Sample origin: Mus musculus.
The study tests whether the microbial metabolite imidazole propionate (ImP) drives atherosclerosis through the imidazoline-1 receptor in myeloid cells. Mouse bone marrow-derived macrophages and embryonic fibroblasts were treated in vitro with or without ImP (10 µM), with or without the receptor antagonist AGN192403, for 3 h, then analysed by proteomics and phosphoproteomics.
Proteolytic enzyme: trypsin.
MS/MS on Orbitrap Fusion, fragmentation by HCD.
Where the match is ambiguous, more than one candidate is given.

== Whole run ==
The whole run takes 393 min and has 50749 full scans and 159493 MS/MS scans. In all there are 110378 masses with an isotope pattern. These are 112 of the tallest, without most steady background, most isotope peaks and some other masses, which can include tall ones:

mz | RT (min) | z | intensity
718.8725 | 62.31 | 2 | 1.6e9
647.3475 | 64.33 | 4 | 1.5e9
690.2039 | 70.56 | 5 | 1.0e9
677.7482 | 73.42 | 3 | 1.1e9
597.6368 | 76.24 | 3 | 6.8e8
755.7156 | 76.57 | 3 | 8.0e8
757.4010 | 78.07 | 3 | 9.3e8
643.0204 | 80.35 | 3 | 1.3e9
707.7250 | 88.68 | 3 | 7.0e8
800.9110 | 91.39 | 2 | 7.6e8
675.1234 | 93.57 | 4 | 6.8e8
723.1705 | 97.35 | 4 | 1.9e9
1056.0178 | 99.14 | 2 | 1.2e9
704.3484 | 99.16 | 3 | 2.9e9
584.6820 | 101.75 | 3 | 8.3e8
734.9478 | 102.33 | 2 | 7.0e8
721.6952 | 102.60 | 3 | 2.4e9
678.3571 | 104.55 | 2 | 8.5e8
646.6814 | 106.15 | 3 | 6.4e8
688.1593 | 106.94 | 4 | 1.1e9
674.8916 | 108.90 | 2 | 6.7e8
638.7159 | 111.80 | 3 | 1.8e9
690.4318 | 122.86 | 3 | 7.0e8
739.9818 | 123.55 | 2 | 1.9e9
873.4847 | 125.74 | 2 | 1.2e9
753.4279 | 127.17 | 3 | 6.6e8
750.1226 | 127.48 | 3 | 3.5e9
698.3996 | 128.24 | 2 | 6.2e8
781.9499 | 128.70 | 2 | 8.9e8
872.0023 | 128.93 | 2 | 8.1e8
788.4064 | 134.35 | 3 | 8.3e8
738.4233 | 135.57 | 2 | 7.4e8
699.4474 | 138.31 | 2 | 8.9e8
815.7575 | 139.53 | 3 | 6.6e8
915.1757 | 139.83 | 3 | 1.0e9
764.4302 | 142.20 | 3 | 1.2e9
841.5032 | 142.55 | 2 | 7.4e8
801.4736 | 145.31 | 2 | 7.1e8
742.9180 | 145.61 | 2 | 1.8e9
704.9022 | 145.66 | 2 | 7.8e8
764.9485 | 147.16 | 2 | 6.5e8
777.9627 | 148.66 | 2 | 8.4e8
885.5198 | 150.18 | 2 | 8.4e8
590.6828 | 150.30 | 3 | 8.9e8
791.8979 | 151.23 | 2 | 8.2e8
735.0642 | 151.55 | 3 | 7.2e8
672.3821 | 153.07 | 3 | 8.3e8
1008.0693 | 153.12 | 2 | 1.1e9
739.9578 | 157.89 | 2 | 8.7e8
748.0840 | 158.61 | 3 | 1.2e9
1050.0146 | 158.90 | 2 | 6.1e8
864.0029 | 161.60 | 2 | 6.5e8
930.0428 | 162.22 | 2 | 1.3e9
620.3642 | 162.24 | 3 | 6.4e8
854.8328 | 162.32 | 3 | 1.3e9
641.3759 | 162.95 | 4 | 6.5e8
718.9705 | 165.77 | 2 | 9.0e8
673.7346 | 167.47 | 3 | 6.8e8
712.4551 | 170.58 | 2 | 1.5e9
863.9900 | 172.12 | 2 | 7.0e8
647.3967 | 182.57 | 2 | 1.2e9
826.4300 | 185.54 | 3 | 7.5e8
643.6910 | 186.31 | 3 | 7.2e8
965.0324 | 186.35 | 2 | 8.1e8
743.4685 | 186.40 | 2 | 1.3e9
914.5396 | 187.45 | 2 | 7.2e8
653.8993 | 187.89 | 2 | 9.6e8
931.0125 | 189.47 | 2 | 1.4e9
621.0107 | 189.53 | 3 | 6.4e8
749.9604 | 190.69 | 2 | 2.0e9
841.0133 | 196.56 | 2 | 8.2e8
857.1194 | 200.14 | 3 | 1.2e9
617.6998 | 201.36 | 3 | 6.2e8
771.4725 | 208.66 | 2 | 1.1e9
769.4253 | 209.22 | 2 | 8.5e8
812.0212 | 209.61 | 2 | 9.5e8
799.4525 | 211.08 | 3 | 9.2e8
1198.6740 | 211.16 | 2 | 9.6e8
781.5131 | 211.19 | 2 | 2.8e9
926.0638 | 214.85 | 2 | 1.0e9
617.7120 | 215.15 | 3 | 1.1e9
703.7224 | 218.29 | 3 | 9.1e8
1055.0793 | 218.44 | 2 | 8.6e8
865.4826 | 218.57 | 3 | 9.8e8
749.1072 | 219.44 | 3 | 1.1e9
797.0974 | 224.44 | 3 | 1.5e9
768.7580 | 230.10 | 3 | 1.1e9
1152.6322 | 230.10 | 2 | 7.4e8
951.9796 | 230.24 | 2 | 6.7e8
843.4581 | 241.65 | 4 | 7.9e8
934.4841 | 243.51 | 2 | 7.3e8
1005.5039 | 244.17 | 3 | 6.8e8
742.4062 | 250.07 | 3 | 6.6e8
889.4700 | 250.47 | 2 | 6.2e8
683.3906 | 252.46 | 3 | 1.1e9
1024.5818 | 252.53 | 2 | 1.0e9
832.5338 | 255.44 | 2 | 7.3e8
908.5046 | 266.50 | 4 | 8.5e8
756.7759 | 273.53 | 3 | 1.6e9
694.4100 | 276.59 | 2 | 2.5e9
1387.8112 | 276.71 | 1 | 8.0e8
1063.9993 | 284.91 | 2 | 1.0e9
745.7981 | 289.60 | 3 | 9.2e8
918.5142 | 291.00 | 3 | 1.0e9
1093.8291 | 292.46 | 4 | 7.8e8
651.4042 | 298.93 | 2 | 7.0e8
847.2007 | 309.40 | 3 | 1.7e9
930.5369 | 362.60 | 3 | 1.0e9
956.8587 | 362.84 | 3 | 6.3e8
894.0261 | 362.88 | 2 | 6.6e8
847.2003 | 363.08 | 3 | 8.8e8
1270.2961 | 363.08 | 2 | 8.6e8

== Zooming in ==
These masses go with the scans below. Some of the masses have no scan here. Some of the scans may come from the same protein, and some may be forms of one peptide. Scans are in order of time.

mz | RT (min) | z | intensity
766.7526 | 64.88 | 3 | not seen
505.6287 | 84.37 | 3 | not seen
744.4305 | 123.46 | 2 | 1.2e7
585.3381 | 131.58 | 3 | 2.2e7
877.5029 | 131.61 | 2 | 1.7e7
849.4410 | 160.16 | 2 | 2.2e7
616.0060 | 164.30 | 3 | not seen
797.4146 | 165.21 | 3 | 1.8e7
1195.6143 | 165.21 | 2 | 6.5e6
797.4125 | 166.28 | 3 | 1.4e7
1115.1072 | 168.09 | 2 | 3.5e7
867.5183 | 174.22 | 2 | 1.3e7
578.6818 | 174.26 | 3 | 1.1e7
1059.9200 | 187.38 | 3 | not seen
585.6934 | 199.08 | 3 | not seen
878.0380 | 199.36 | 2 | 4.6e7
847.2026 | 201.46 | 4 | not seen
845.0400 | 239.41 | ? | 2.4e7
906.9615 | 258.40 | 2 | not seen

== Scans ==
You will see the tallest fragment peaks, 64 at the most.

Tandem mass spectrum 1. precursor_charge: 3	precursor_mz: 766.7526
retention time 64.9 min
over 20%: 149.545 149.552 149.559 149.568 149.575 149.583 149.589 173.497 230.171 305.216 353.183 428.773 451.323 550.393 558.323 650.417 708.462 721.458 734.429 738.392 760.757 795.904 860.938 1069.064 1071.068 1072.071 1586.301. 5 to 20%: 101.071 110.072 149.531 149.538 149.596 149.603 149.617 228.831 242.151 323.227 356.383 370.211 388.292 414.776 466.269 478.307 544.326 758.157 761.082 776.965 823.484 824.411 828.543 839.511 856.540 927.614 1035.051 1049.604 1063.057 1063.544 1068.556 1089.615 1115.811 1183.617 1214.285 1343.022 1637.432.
Explained peaks: 451.32 [y1 +K[TMTpro]], 550.39 [y2 +V], 708.46 [y4 +GT], 823.48 [y5 +D], 1183.62 [y9], 856.54 [b5], 428.77 [b5++], 478.31 [b6++ +V], 558.32 [b7++ +C[Carbamidomethyl]], 738.39 [b11++], 795.90 [b12++ +D], 824.41 [b13++ +G], 839.51 [b5-NH3], 828.54 [a5], 760.76 [prec-H2O+++], 761.08 [prec-NH3+++], 101.07 [imm. Q], 305.22 [cleaved tag]
First choice: [TMTpro]-RGPQLVC[Carbamidomethyl]TGSDDGTVK[TMTpro]
Estimated probability: 99%
Source protein: U5 small nuclear ribonucleoprotein 40 kDa protein (Snrnp40, Q6PE01)

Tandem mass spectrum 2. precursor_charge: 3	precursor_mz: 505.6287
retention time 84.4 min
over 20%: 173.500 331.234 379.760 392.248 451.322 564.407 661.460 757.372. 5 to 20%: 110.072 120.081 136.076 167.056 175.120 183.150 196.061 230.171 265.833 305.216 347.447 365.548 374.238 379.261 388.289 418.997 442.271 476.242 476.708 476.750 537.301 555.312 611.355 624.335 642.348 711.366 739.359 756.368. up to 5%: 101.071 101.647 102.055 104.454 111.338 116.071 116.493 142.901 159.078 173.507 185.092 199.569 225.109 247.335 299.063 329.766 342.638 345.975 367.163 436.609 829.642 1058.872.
Explained peaks: 451.32 [y1 +K[TMTpro]], 564.41 [y2 +L], 661.46 [y3 +P], 331.23 [y3++], 379.76 [y4++ +P], 392.25 [b1 +[TMTpro]-S], 555.31 [b2 +Y], 642.35 [b3 +S], 757.37 [b4 +D], 537.30 [b2-H2O], 624.34 [b3-H2O], 739.36 [b4-H2O], 136.08 [imm. Y], 305.22 [cleaved tag]
First choice: [TMTpro]-SYSDPPLK[TMTpro]
Estimated probability: 99%
Source protein: Heterogeneous nuclear ribonucleoprotein F (Hnrnpf, Q9Z2X1)

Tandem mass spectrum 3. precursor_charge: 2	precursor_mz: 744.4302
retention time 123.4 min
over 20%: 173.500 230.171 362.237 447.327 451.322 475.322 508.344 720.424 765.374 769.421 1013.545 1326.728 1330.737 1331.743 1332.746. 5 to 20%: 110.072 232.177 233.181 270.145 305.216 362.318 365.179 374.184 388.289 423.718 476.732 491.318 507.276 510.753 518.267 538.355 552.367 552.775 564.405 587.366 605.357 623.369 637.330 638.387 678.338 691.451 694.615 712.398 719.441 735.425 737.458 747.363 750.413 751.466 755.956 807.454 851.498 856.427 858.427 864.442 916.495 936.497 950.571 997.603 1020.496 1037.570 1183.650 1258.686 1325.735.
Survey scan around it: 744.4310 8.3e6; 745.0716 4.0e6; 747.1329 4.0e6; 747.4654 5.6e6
Explained peaks: 451.32 [y1 +K[TMTpro]], 552.37 [y2 +T], 712.40 [y3 +C[Carbamidomethyl]], 769.42 [y4 +G], 916.50 [y5 +F], 1013.55 [y6 +P], 507.28 [y6++], 362.24 [b1 +[TMTpro]-G], 475.32 [b2 +L], 719.44 [b4 +PF], 936.50 [b6 +GC[Carbamidomethyl]], 447.33 [a2], 691.45 [a4], 735.43 [prec-H2O++], 305.22 [cleaved tag]
First choice: [TMTpro]-GLPFGC[Carbamidomethyl]TK[TMTpro]
Estimated probability: 99%
Source protein: Heterogeneous nuclear ribonucleoprotein F (Hnrnpf, Q9Z2X1)
Likely also present: [TMTpro]-GDNSSVSSLC[Carbamidomethyl]ISPDGK[TMTpro], charge 3, m/z 744.39; its peaks: 508.34 [y2], 623.37 [y3], 678.34 [b4], 720.42 [y4], 765.37 [b5], 807.45 [y5], 864.44 [b6]

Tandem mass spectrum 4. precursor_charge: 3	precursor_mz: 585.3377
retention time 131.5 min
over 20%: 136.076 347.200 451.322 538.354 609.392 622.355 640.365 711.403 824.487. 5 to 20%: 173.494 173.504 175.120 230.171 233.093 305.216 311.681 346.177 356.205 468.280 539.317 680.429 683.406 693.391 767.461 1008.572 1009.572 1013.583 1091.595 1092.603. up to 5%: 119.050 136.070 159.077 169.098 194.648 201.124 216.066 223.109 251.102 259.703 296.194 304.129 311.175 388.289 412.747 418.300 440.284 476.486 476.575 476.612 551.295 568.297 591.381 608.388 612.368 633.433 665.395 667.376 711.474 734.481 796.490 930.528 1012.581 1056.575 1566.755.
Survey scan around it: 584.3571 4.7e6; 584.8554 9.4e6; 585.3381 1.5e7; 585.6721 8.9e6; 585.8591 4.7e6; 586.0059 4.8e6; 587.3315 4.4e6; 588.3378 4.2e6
Explained peaks: 451.32 [y1 +K[TMTpro]], 538.35 [y2 +S], 609.39 [y3 +A], 680.43 [y4 +A], 767.46 [y5 +S], 930.53 [y6 +Y], 468.28 [b1 +[TMTpro]-Y], 539.32 [b2 +A], 640.37 [b3 +T], 711.40 [b4 +A], 824.49 [b5 +L], 591.38 [y3-H2O], 296.19 [y3-H2O++], 622.36 [b3-H2O], 693.39 [b4-H2O], 1056.58 [b7-H2O], 440.28 [a1], 612.37 [a3], 683.41 [a4], 796.49 [a5], 159.08 [internal SA], 223.11 [internal YS-CO], 233.09 [internal YS-H2O], 251.10 [internal YS], 136.08 [imm. Y], 305.22 [cleaved tag]
First choice: [TMTpro]-YATALYSAASK[TMTpro]
Estimated probability: 99%
Source protein: ATP synthase peripheral stalk subunit OSCP, mitochondrial (Atp5po, Q9DB20)

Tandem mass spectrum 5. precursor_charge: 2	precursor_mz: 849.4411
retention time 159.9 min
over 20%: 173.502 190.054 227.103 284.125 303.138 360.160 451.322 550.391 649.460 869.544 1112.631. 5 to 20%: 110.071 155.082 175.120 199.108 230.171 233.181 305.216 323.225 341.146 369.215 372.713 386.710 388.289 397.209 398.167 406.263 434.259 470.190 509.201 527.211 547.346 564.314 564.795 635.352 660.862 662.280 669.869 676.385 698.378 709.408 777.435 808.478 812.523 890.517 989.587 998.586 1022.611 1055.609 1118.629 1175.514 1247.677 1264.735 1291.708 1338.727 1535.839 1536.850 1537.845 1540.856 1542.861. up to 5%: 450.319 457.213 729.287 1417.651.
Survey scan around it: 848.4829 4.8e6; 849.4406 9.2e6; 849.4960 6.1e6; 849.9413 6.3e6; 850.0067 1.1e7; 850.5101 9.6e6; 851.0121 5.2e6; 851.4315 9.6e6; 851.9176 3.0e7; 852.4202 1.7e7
Explained peaks: 451.32 [y1 +K[TMTpro]], 550.39 [y2 +V], 649.46 [y3 +V], 812.52 [y4 +Y], 869.54 [y5 +G], 998.59 [y6 +E], 1055.61 [y7 +G], 1112.63 [y8 +G], 1338.73 [y10 +PE], 669.87 [y10++], 698.38 [y11++ +G], 190.05 [b1 +[Acetyl]-M[Oxidation]], 303.14 [b2 +L], 360.16 [b3 +G], 457.21 [b4 +P], 660.86 [y10-H2O++], 155.08 [internal GP], 199.11 [internal PE-CO], 227.10 [internal PE], 284.13 [internal GPE], 341.15 [internal GPEG], 397.21 [internal LGPE], 470.19 [internal PEGGE], 527.21 [internal PEGGEG], 305.22 [cleaved tag]
First choice: [Acetyl]-M[Oxidation]LGPEGGEGYVVK[TMTpro]
Estimated probability: 99%
Source protein: Heterogeneous nuclear ribonucleoprotein F (Hnrnpf, Q9Z2X1)
Likely also present: [TMTpro]-EIETLVEEK[TMTpro], charge 2, m/z 849.49; its peaks: 547.35 [b2], 676.39 [b3], 709.41 [y3], 777.44 [b4], 808.48 [y4], 890.52 [b5], 989.59 [b6], 1022.61 [y6], 1118.63 [b7], 1247.68 [b8], 1264.74 [y8]

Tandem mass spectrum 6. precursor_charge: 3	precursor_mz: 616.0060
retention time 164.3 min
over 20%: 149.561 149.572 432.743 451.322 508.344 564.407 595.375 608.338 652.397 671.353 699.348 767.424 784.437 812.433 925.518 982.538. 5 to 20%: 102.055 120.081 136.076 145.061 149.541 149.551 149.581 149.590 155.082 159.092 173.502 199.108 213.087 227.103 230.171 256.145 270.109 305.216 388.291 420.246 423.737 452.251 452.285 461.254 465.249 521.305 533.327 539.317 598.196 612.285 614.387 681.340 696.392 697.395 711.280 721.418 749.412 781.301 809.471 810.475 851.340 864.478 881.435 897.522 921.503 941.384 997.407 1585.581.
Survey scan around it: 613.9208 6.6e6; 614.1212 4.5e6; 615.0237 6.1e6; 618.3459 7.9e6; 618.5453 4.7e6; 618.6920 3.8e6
Explained peaks: none made
First choice: unassigned

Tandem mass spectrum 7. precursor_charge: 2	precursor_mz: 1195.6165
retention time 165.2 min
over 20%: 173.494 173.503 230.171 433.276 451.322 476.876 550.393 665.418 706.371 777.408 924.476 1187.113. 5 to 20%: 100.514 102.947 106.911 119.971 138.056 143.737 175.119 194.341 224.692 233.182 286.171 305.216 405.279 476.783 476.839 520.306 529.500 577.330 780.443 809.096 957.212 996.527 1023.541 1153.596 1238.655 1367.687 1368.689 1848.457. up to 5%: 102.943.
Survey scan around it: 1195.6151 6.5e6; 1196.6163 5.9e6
Explained peaks: 451.32 [y1 +K[TMTpro]], 550.39 [y2 +V], 665.42 [y3 +D], 780.44 [y4 +D], 996.53 [y6 +SE], 1238.66 [y8 +LE], 1367.69 [y9 +E], 433.28 [b1 +[TMTpro]-Q], 520.31 [b2 +S], 577.33 [b3 +G], 706.37 [b4 +E], 777.41 [b5 +A], 924.48 [b6 +F], 1023.54 [b7 +V], 405.28 [a1], 1187.11 [prec-NH3++], 305.22 [cleaved tag], 1368.69 [y9 iso1]
First choice: [TMTpro]-QSGEAFVELESEDDVK[TMTpro]
Estimated probability: 99%
Source protein: Heterogeneous nuclear ribonucleoprotein F (Hnrnpf, Q9Z2X1)

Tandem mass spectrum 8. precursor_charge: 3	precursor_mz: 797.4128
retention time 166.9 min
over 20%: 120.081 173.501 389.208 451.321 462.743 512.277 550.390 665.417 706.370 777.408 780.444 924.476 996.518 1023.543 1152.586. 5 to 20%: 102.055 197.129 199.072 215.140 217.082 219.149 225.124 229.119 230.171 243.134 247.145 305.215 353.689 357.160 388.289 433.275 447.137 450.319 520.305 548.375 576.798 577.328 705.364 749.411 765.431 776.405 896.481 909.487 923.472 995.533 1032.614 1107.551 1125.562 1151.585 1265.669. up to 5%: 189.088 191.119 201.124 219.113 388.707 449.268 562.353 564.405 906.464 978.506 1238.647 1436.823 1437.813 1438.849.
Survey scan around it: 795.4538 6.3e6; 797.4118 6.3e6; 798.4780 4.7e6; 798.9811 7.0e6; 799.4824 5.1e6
Same neutral mass as scan 7, at another charge, but 2 min later. Recurring here: that scan's b6, b7, y1, y2, y3, y4, y6 and y8.
Explained peaks: 451.32 [y1 +K[TMTpro]], 550.39 [y2 +V], 665.42 [y3 +D], 780.44 [y4 +D], 909.49 [y5 +E], 996.52 [y6 +S], 1125.56 [y7 +E], 1238.65 [y8 +L], 433.28 [b1 +[TMTpro]-Q], 520.31 [b2 +S], 577.33 [b3 +G], 706.37 [b4 +E], 777.41 [b5 +A], 924.48 [b6 +F], 1023.54 [b7 +V], 1152.59 [b8 +E], 1265.67 [b9 +L], 978.51 [y6-H2O], 1107.55 [y7-H2O], 906.46 [b6-H2O], 749.41 [a5], 896.48 [a6], 189.09 [internal ES-CO], 191.12 [internal AF-CO], 199.07 [internal ES-H2O], 201.12 [internal VE-CO], 215.14 [internal EL-CO], 217.08 [internal ES], 219.11 [internal AF], 219.15 [internal FV-CO], 225.12 [internal EL-H2O], 229.12 [internal VE], 243.13 [internal EL], 247.15 [internal FV], 447.14 [internal SEDD], 102.06 [imm. E], 120.08 [imm. F], 305.22 [cleaved tag]
First choice: [TMTpro]-QSGEAFVELESEDDVK[TMTpro]
Estimated probability: 99%
Source protein: Heterogeneous nuclear ribonucleoprotein F (Hnrnpf, Q9Z2X1)

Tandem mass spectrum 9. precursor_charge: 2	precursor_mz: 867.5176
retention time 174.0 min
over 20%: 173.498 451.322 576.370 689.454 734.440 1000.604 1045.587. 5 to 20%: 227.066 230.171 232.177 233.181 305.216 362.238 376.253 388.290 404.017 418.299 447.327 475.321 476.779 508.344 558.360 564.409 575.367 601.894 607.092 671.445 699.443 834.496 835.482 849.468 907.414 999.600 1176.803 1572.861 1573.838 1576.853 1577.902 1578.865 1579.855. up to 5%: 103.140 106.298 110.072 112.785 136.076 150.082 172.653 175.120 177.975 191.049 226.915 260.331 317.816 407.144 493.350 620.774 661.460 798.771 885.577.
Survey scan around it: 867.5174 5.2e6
Explained peaks: 451.32 [y1 +K[TMTpro]], 508.34 [y2 +G], 734.44 [y4 +PE], 849.47 [y5 +D], 1045.59 [y7 +PV], 362.24 [b1 +[TMTpro]-G], 475.32 [b2 +I], 576.37 [b3 +T], 689.45 [b4 +L], 885.58 [b6 +PV], 1000.60 [b7 +D], 558.36 [b3-H2O], 671.45 [b4-H2O], 447.33 [a2], 661.46 [a4], 305.22 [cleaved tag]
First choice: [TMTpro]-GITLPVDPEGK[TMTpro]
Estimated probability: 99%
Source protein: Heterogeneous nuclear ribonucleoprotein F (Hnrnpf, Q9Z2X1)

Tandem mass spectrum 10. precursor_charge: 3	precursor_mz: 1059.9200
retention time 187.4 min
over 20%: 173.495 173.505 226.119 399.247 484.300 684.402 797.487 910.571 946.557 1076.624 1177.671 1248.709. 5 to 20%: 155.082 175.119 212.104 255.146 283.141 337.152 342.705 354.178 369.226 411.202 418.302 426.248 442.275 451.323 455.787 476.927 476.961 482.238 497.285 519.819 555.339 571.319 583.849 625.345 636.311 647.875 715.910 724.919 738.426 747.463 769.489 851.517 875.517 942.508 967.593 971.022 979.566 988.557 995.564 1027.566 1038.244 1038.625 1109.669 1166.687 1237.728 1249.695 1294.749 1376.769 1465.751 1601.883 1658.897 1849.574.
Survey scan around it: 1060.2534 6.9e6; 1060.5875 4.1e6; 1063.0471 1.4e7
Explained peaks: 175.12 [y1 +R], 369.23 [y3 +PP], 426.25 [y4 +G], 497.29 [y5 +A], 625.35 [y6 +Q], 738.43 [y7 +L], 851.52 [y8 +L], 979.57 [y10 +GA], 1076.62 [y11 +P], 1177.67 [y12 +T], 1248.71 [y13 +A], 1376.77 [y14 +Q], 1601.88 [y16 +PQ], 1658.90 [y17 +G], 942.51 [y20++ +PGA], 971.02 [y21++ +G], 442.28 [b1 +[TMTpro]-H], 571.32 [b2 +E], 684.40 [b3 +L], 342.71 [b3++], 797.49 [b4 +L], 399.25 [b4++], 910.57 [b5 +L], 455.79 [b5++], 967.59 [b6 +G], 484.30 [b6++], 1038.63 [b7 +A], 519.82 [b7++], 1109.67 [b8 +A], 555.34 [b8++], 1166.69 [b9 +G], 583.85 [b9++], 1237.73 [b10 +A], 1294.75 [b11 +G], 647.88 [b11++], 724.92 [b13++ +PG], 255.15 [y2-NH3], 715.91 [b13-H2O++], 769.49 [a4], 155.08 [internal GP], 212.10 [internal GPG], 226.12 [internal PQ], 283.14 [internal GPQ], 354.18 [internal PQQ], 411.20 [internal GPQQ]
First choice: [TMTpro]-HELLLGAAGAGPGAGPQQATPGALLQAGPPR
Estimated probability: 99%
Source protein: U5 small nuclear ribonucleoprotein 40 kDa protein (Snrnp40, Q6PE01)

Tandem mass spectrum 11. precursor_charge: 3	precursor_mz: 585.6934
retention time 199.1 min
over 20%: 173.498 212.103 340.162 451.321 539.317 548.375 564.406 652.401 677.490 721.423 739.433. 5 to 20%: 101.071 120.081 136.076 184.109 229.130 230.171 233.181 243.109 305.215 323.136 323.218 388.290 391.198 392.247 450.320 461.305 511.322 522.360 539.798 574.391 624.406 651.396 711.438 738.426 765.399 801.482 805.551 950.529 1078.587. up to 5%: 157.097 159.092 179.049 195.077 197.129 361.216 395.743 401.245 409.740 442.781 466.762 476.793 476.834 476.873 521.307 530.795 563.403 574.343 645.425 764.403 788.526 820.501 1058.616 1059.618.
Explained peaks: 451.32 [y1 +K[TMTpro]], 564.41 [y2 +L], 677.49 [y3 +I], 805.55 [y4 +Q], 392.25 [b1 +[TMTpro]-S], 539.32 [b2 +F], 652.40 [b3 +L], 739.43 [b4 +S], 950.53 [b6 +PN], 1078.59 [b7 +Q], 788.53 [y4-NH3], 521.31 [b2-H2O], 721.42 [b4-H2O], 511.32 [a2], 624.41 [a3], 711.44 [a4], 184.11 [internal PN-CO], 212.10 [internal PN], 243.11 [internal NQ], 340.16 [internal PNQ], 101.07 [imm. Q], 120.08 [imm. F], 305.22 [cleaved tag]
First choice: [TMTpro]-SFLSPNQILK[TMTpro]
Estimated probability: 99%
Source protein: ATP synthase peripheral stalk subunit OSCP, mitochondrial (Atp5po, Q9DB20)

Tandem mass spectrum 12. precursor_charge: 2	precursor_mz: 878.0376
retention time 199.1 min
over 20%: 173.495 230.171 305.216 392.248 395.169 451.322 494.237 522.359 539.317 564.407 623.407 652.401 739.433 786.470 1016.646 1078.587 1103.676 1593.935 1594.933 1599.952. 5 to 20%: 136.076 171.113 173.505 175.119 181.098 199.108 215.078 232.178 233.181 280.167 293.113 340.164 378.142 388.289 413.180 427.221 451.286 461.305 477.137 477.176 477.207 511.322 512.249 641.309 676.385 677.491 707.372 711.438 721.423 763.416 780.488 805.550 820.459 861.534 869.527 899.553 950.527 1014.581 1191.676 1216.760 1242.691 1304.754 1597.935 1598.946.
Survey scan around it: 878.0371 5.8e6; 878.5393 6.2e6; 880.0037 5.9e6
Same neutral mass as scan 11, in a different charge state and at about the same time. Recurring here: that scan's b3, b4, b6, b7, y1, y2, y3 and y4.
Explained peaks: 451.32 [y1 +K[TMTpro]], 564.41 [y2 +L], 677.49 [y3 +I], 805.55 [y4 +Q], 1016.65 [y6 +PN], 1103.68 [y7 +S], 1216.76 [y8 +L], 392.25 [b1 +[TMTpro]-S], 539.32 [b2 +F], 652.40 [b3 +L], 739.43 [b4 +S], 950.53 [b6 +PN], 1078.59 [b7 +Q], 1191.68 [b8 +I], 1304.75 [b9 +L], 721.42 [b4-H2O], 511.32 [a2], 711.44 [a4], 869.53 [prec-NH3++], 340.16 [internal PNQ], 305.22 [cleaved tag]
First choice: [TMTpro]-SFLSPNQILK[TMTpro]
Estimated probability: 99%
Source protein: ATP synthase peripheral stalk subunit OSCP, mitochondrial (Atp5po, Q9DB20)

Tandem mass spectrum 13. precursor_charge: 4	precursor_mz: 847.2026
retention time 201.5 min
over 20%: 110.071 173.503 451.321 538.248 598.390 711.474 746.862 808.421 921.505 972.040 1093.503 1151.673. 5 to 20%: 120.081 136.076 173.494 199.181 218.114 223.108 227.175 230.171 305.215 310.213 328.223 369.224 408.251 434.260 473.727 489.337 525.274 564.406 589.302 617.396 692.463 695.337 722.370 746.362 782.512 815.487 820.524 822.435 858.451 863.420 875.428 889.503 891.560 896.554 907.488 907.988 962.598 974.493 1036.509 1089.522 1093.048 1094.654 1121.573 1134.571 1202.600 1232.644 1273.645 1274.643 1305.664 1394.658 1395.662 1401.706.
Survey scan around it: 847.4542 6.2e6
Explained peaks: 451.32 [y1 +K[TMTpro]], 564.41 [y2 +L], 692.46 [y3 +Q], 820.52 [y4 +Q], 891.56 [y5 +A], 962.60 [y6 +A], 972.04 [y15++], 1232.64 [y20++], 434.26 [b1 +[TMTpro]-E], 695.34 [b3 +C[Carbamidomethyl]T], 808.42 [b4 +L], 921.51 [b5 +L], 1305.66 [b9], 863.42 [b13++], 1036.51 [b16++ +AFQ], 1093.05 [b17++ +L], 1134.57 [b18-H2O++], 310.21 [internal TLL-H2O], 328.22 [internal TLL], 110.07 [imm. H], 120.08 [imm. F], 305.22 [cleaved tag]
First choice: [TMTpro]-EC[Carbamidomethyl]TLLPDTAHPDAAFQLTHAAQQLK[TMTpro] via the M+1 peak
Estimated probability: 99%
Source protein: Integrator complex subunit 14 (Ints14, Q8R3P6)

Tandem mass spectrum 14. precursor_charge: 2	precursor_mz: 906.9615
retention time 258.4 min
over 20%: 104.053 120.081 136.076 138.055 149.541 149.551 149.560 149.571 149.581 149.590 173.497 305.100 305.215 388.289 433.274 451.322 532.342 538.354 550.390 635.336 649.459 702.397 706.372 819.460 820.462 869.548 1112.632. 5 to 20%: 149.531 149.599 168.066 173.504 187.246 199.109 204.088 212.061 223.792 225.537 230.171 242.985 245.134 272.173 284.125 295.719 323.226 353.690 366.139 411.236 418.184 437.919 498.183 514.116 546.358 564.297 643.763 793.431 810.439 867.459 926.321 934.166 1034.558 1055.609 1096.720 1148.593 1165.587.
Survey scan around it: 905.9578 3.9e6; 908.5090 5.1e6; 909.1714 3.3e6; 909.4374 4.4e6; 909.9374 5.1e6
Against scan 5, the neutral mass is about 115.04 Da heavier. Shared peaks include scan 5's y1, y2, y3, y5, y7 and y8. Moved by the same mass: scan 5's b1 to 305.10 (b2 here), b2 to 418.18 (b3 here).
Explained peaks: 451.32 [y1 +K[TMTpro]], 550.39 [y2 +V], 649.46 [y3 +V], 869.55 [y5 +GY], 1055.61 [y7 +GE], 1112.63 [y8 +G], 305.10 [b2 +[Acetyl]-MM], 418.18 [b3 +L], 284.13 [internal GPE], 104.05 [imm. M], 136.08 [imm. Y], 305.22 [cleaved tag]
First choice: [Acetyl]-MMLGPEGGEGYVVK[TMTpro]
Estimated probability: 99%
Source protein: Heterogeneous nuclear ribonucleoprotein F (Hnrnpf, Q9Z2X1)
Likely also present: [TMTpro]-SGDAAIVDMVPGK[TMTpro]PM[Oxidation]C[Carbamidomethyl]VESFSDYPPLGR, charge 4, m/z 905.70; its peaks: 564.30 [b3], 635.34 [b4], 702.40 [y6], 706.37 [b5], 819.46 [b6]

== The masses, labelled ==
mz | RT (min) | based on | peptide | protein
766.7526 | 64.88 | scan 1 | [TMTpro]-RGPQLVC[Carbamidomethyl]TGSDDGTVK[TMTpro] | Snrnp40
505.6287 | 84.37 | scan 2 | [TMTpro]-SYSDPPLK[TMTpro] | Hnrnpf
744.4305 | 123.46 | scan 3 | [TMTpro]-GLPFGC[Carbamidomethyl]TK[TMTpro] | Hnrnpf
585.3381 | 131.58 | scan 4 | [TMTpro]-YATALYSAASK[TMTpro] | Atp5po
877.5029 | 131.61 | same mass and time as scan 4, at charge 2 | [TMTpro]-YATALYSAASK[TMTpro] | Atp5po
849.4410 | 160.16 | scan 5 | [Acetyl]-M[Oxidation]LGPEGGEGYVVK[TMTpro] | Hnrnpf
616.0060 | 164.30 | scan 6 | unlabelled | -
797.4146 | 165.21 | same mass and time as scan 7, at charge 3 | [TMTpro]-QSGEAFVELESEDDVK[TMTpro] | Hnrnpf
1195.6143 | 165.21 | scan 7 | [TMTpro]-QSGEAFVELESEDDVK[TMTpro] | Hnrnpf
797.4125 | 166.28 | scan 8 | [TMTpro]-QSGEAFVELESEDDVK[TMTpro] | Hnrnpf
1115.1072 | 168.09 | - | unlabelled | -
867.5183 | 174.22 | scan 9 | [TMTpro]-GITLPVDPEGK[TMTpro] | Hnrnpf
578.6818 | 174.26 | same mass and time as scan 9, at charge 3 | [TMTpro]-GITLPVDPEGK[TMTpro] | Hnrnpf
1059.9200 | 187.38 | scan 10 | [TMTpro]-HELLLGAAGAGPGAGPQQATPGALLQAGPPR | Snrnp40
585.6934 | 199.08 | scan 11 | [TMTpro]-SFLSPNQILK[TMTpro] | Atp5po
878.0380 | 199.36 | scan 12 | [TMTpro]-SFLSPNQILK[TMTpro] | Atp5po
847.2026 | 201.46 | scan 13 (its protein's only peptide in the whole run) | [TMTpro]-EC[Carbamidomethyl]TLLPDTAHPDAAFQLTHAAQQLK[TMTpro] via the M+1 peak | Ints14 (rests on one peptide)
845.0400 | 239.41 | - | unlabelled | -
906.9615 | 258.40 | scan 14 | [Acetyl]-MMLGPEGGEGYVVK[TMTpro] | Hnrnpf

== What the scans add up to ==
- Scans 1 and 10: 2 peptides of U5 small nuclear ribonucleoprotein 40 kDa protein (Snrnp40, Q6PE01). These scans cover residues 22-52 and 163-178 of its 358 residues.
- Scans 2, 3, 5, 7, 8, 9 and 14: 6 peptides of Heterogeneous nuclear ribonucleoprotein F (Hnrnpf, Q9Z2X1). These scans cover residues 1-14, 53-68, 117-124, 140-150 and 193-200 of its 415 residues.
- Scans 4, 11 and 12: 2 peptides of ATP synthase peripheral stalk subunit OSCP, mitochondrial (Atp5po, Q9DB20). These scans cover residues 41-51 and 163-172 of its 213 residues.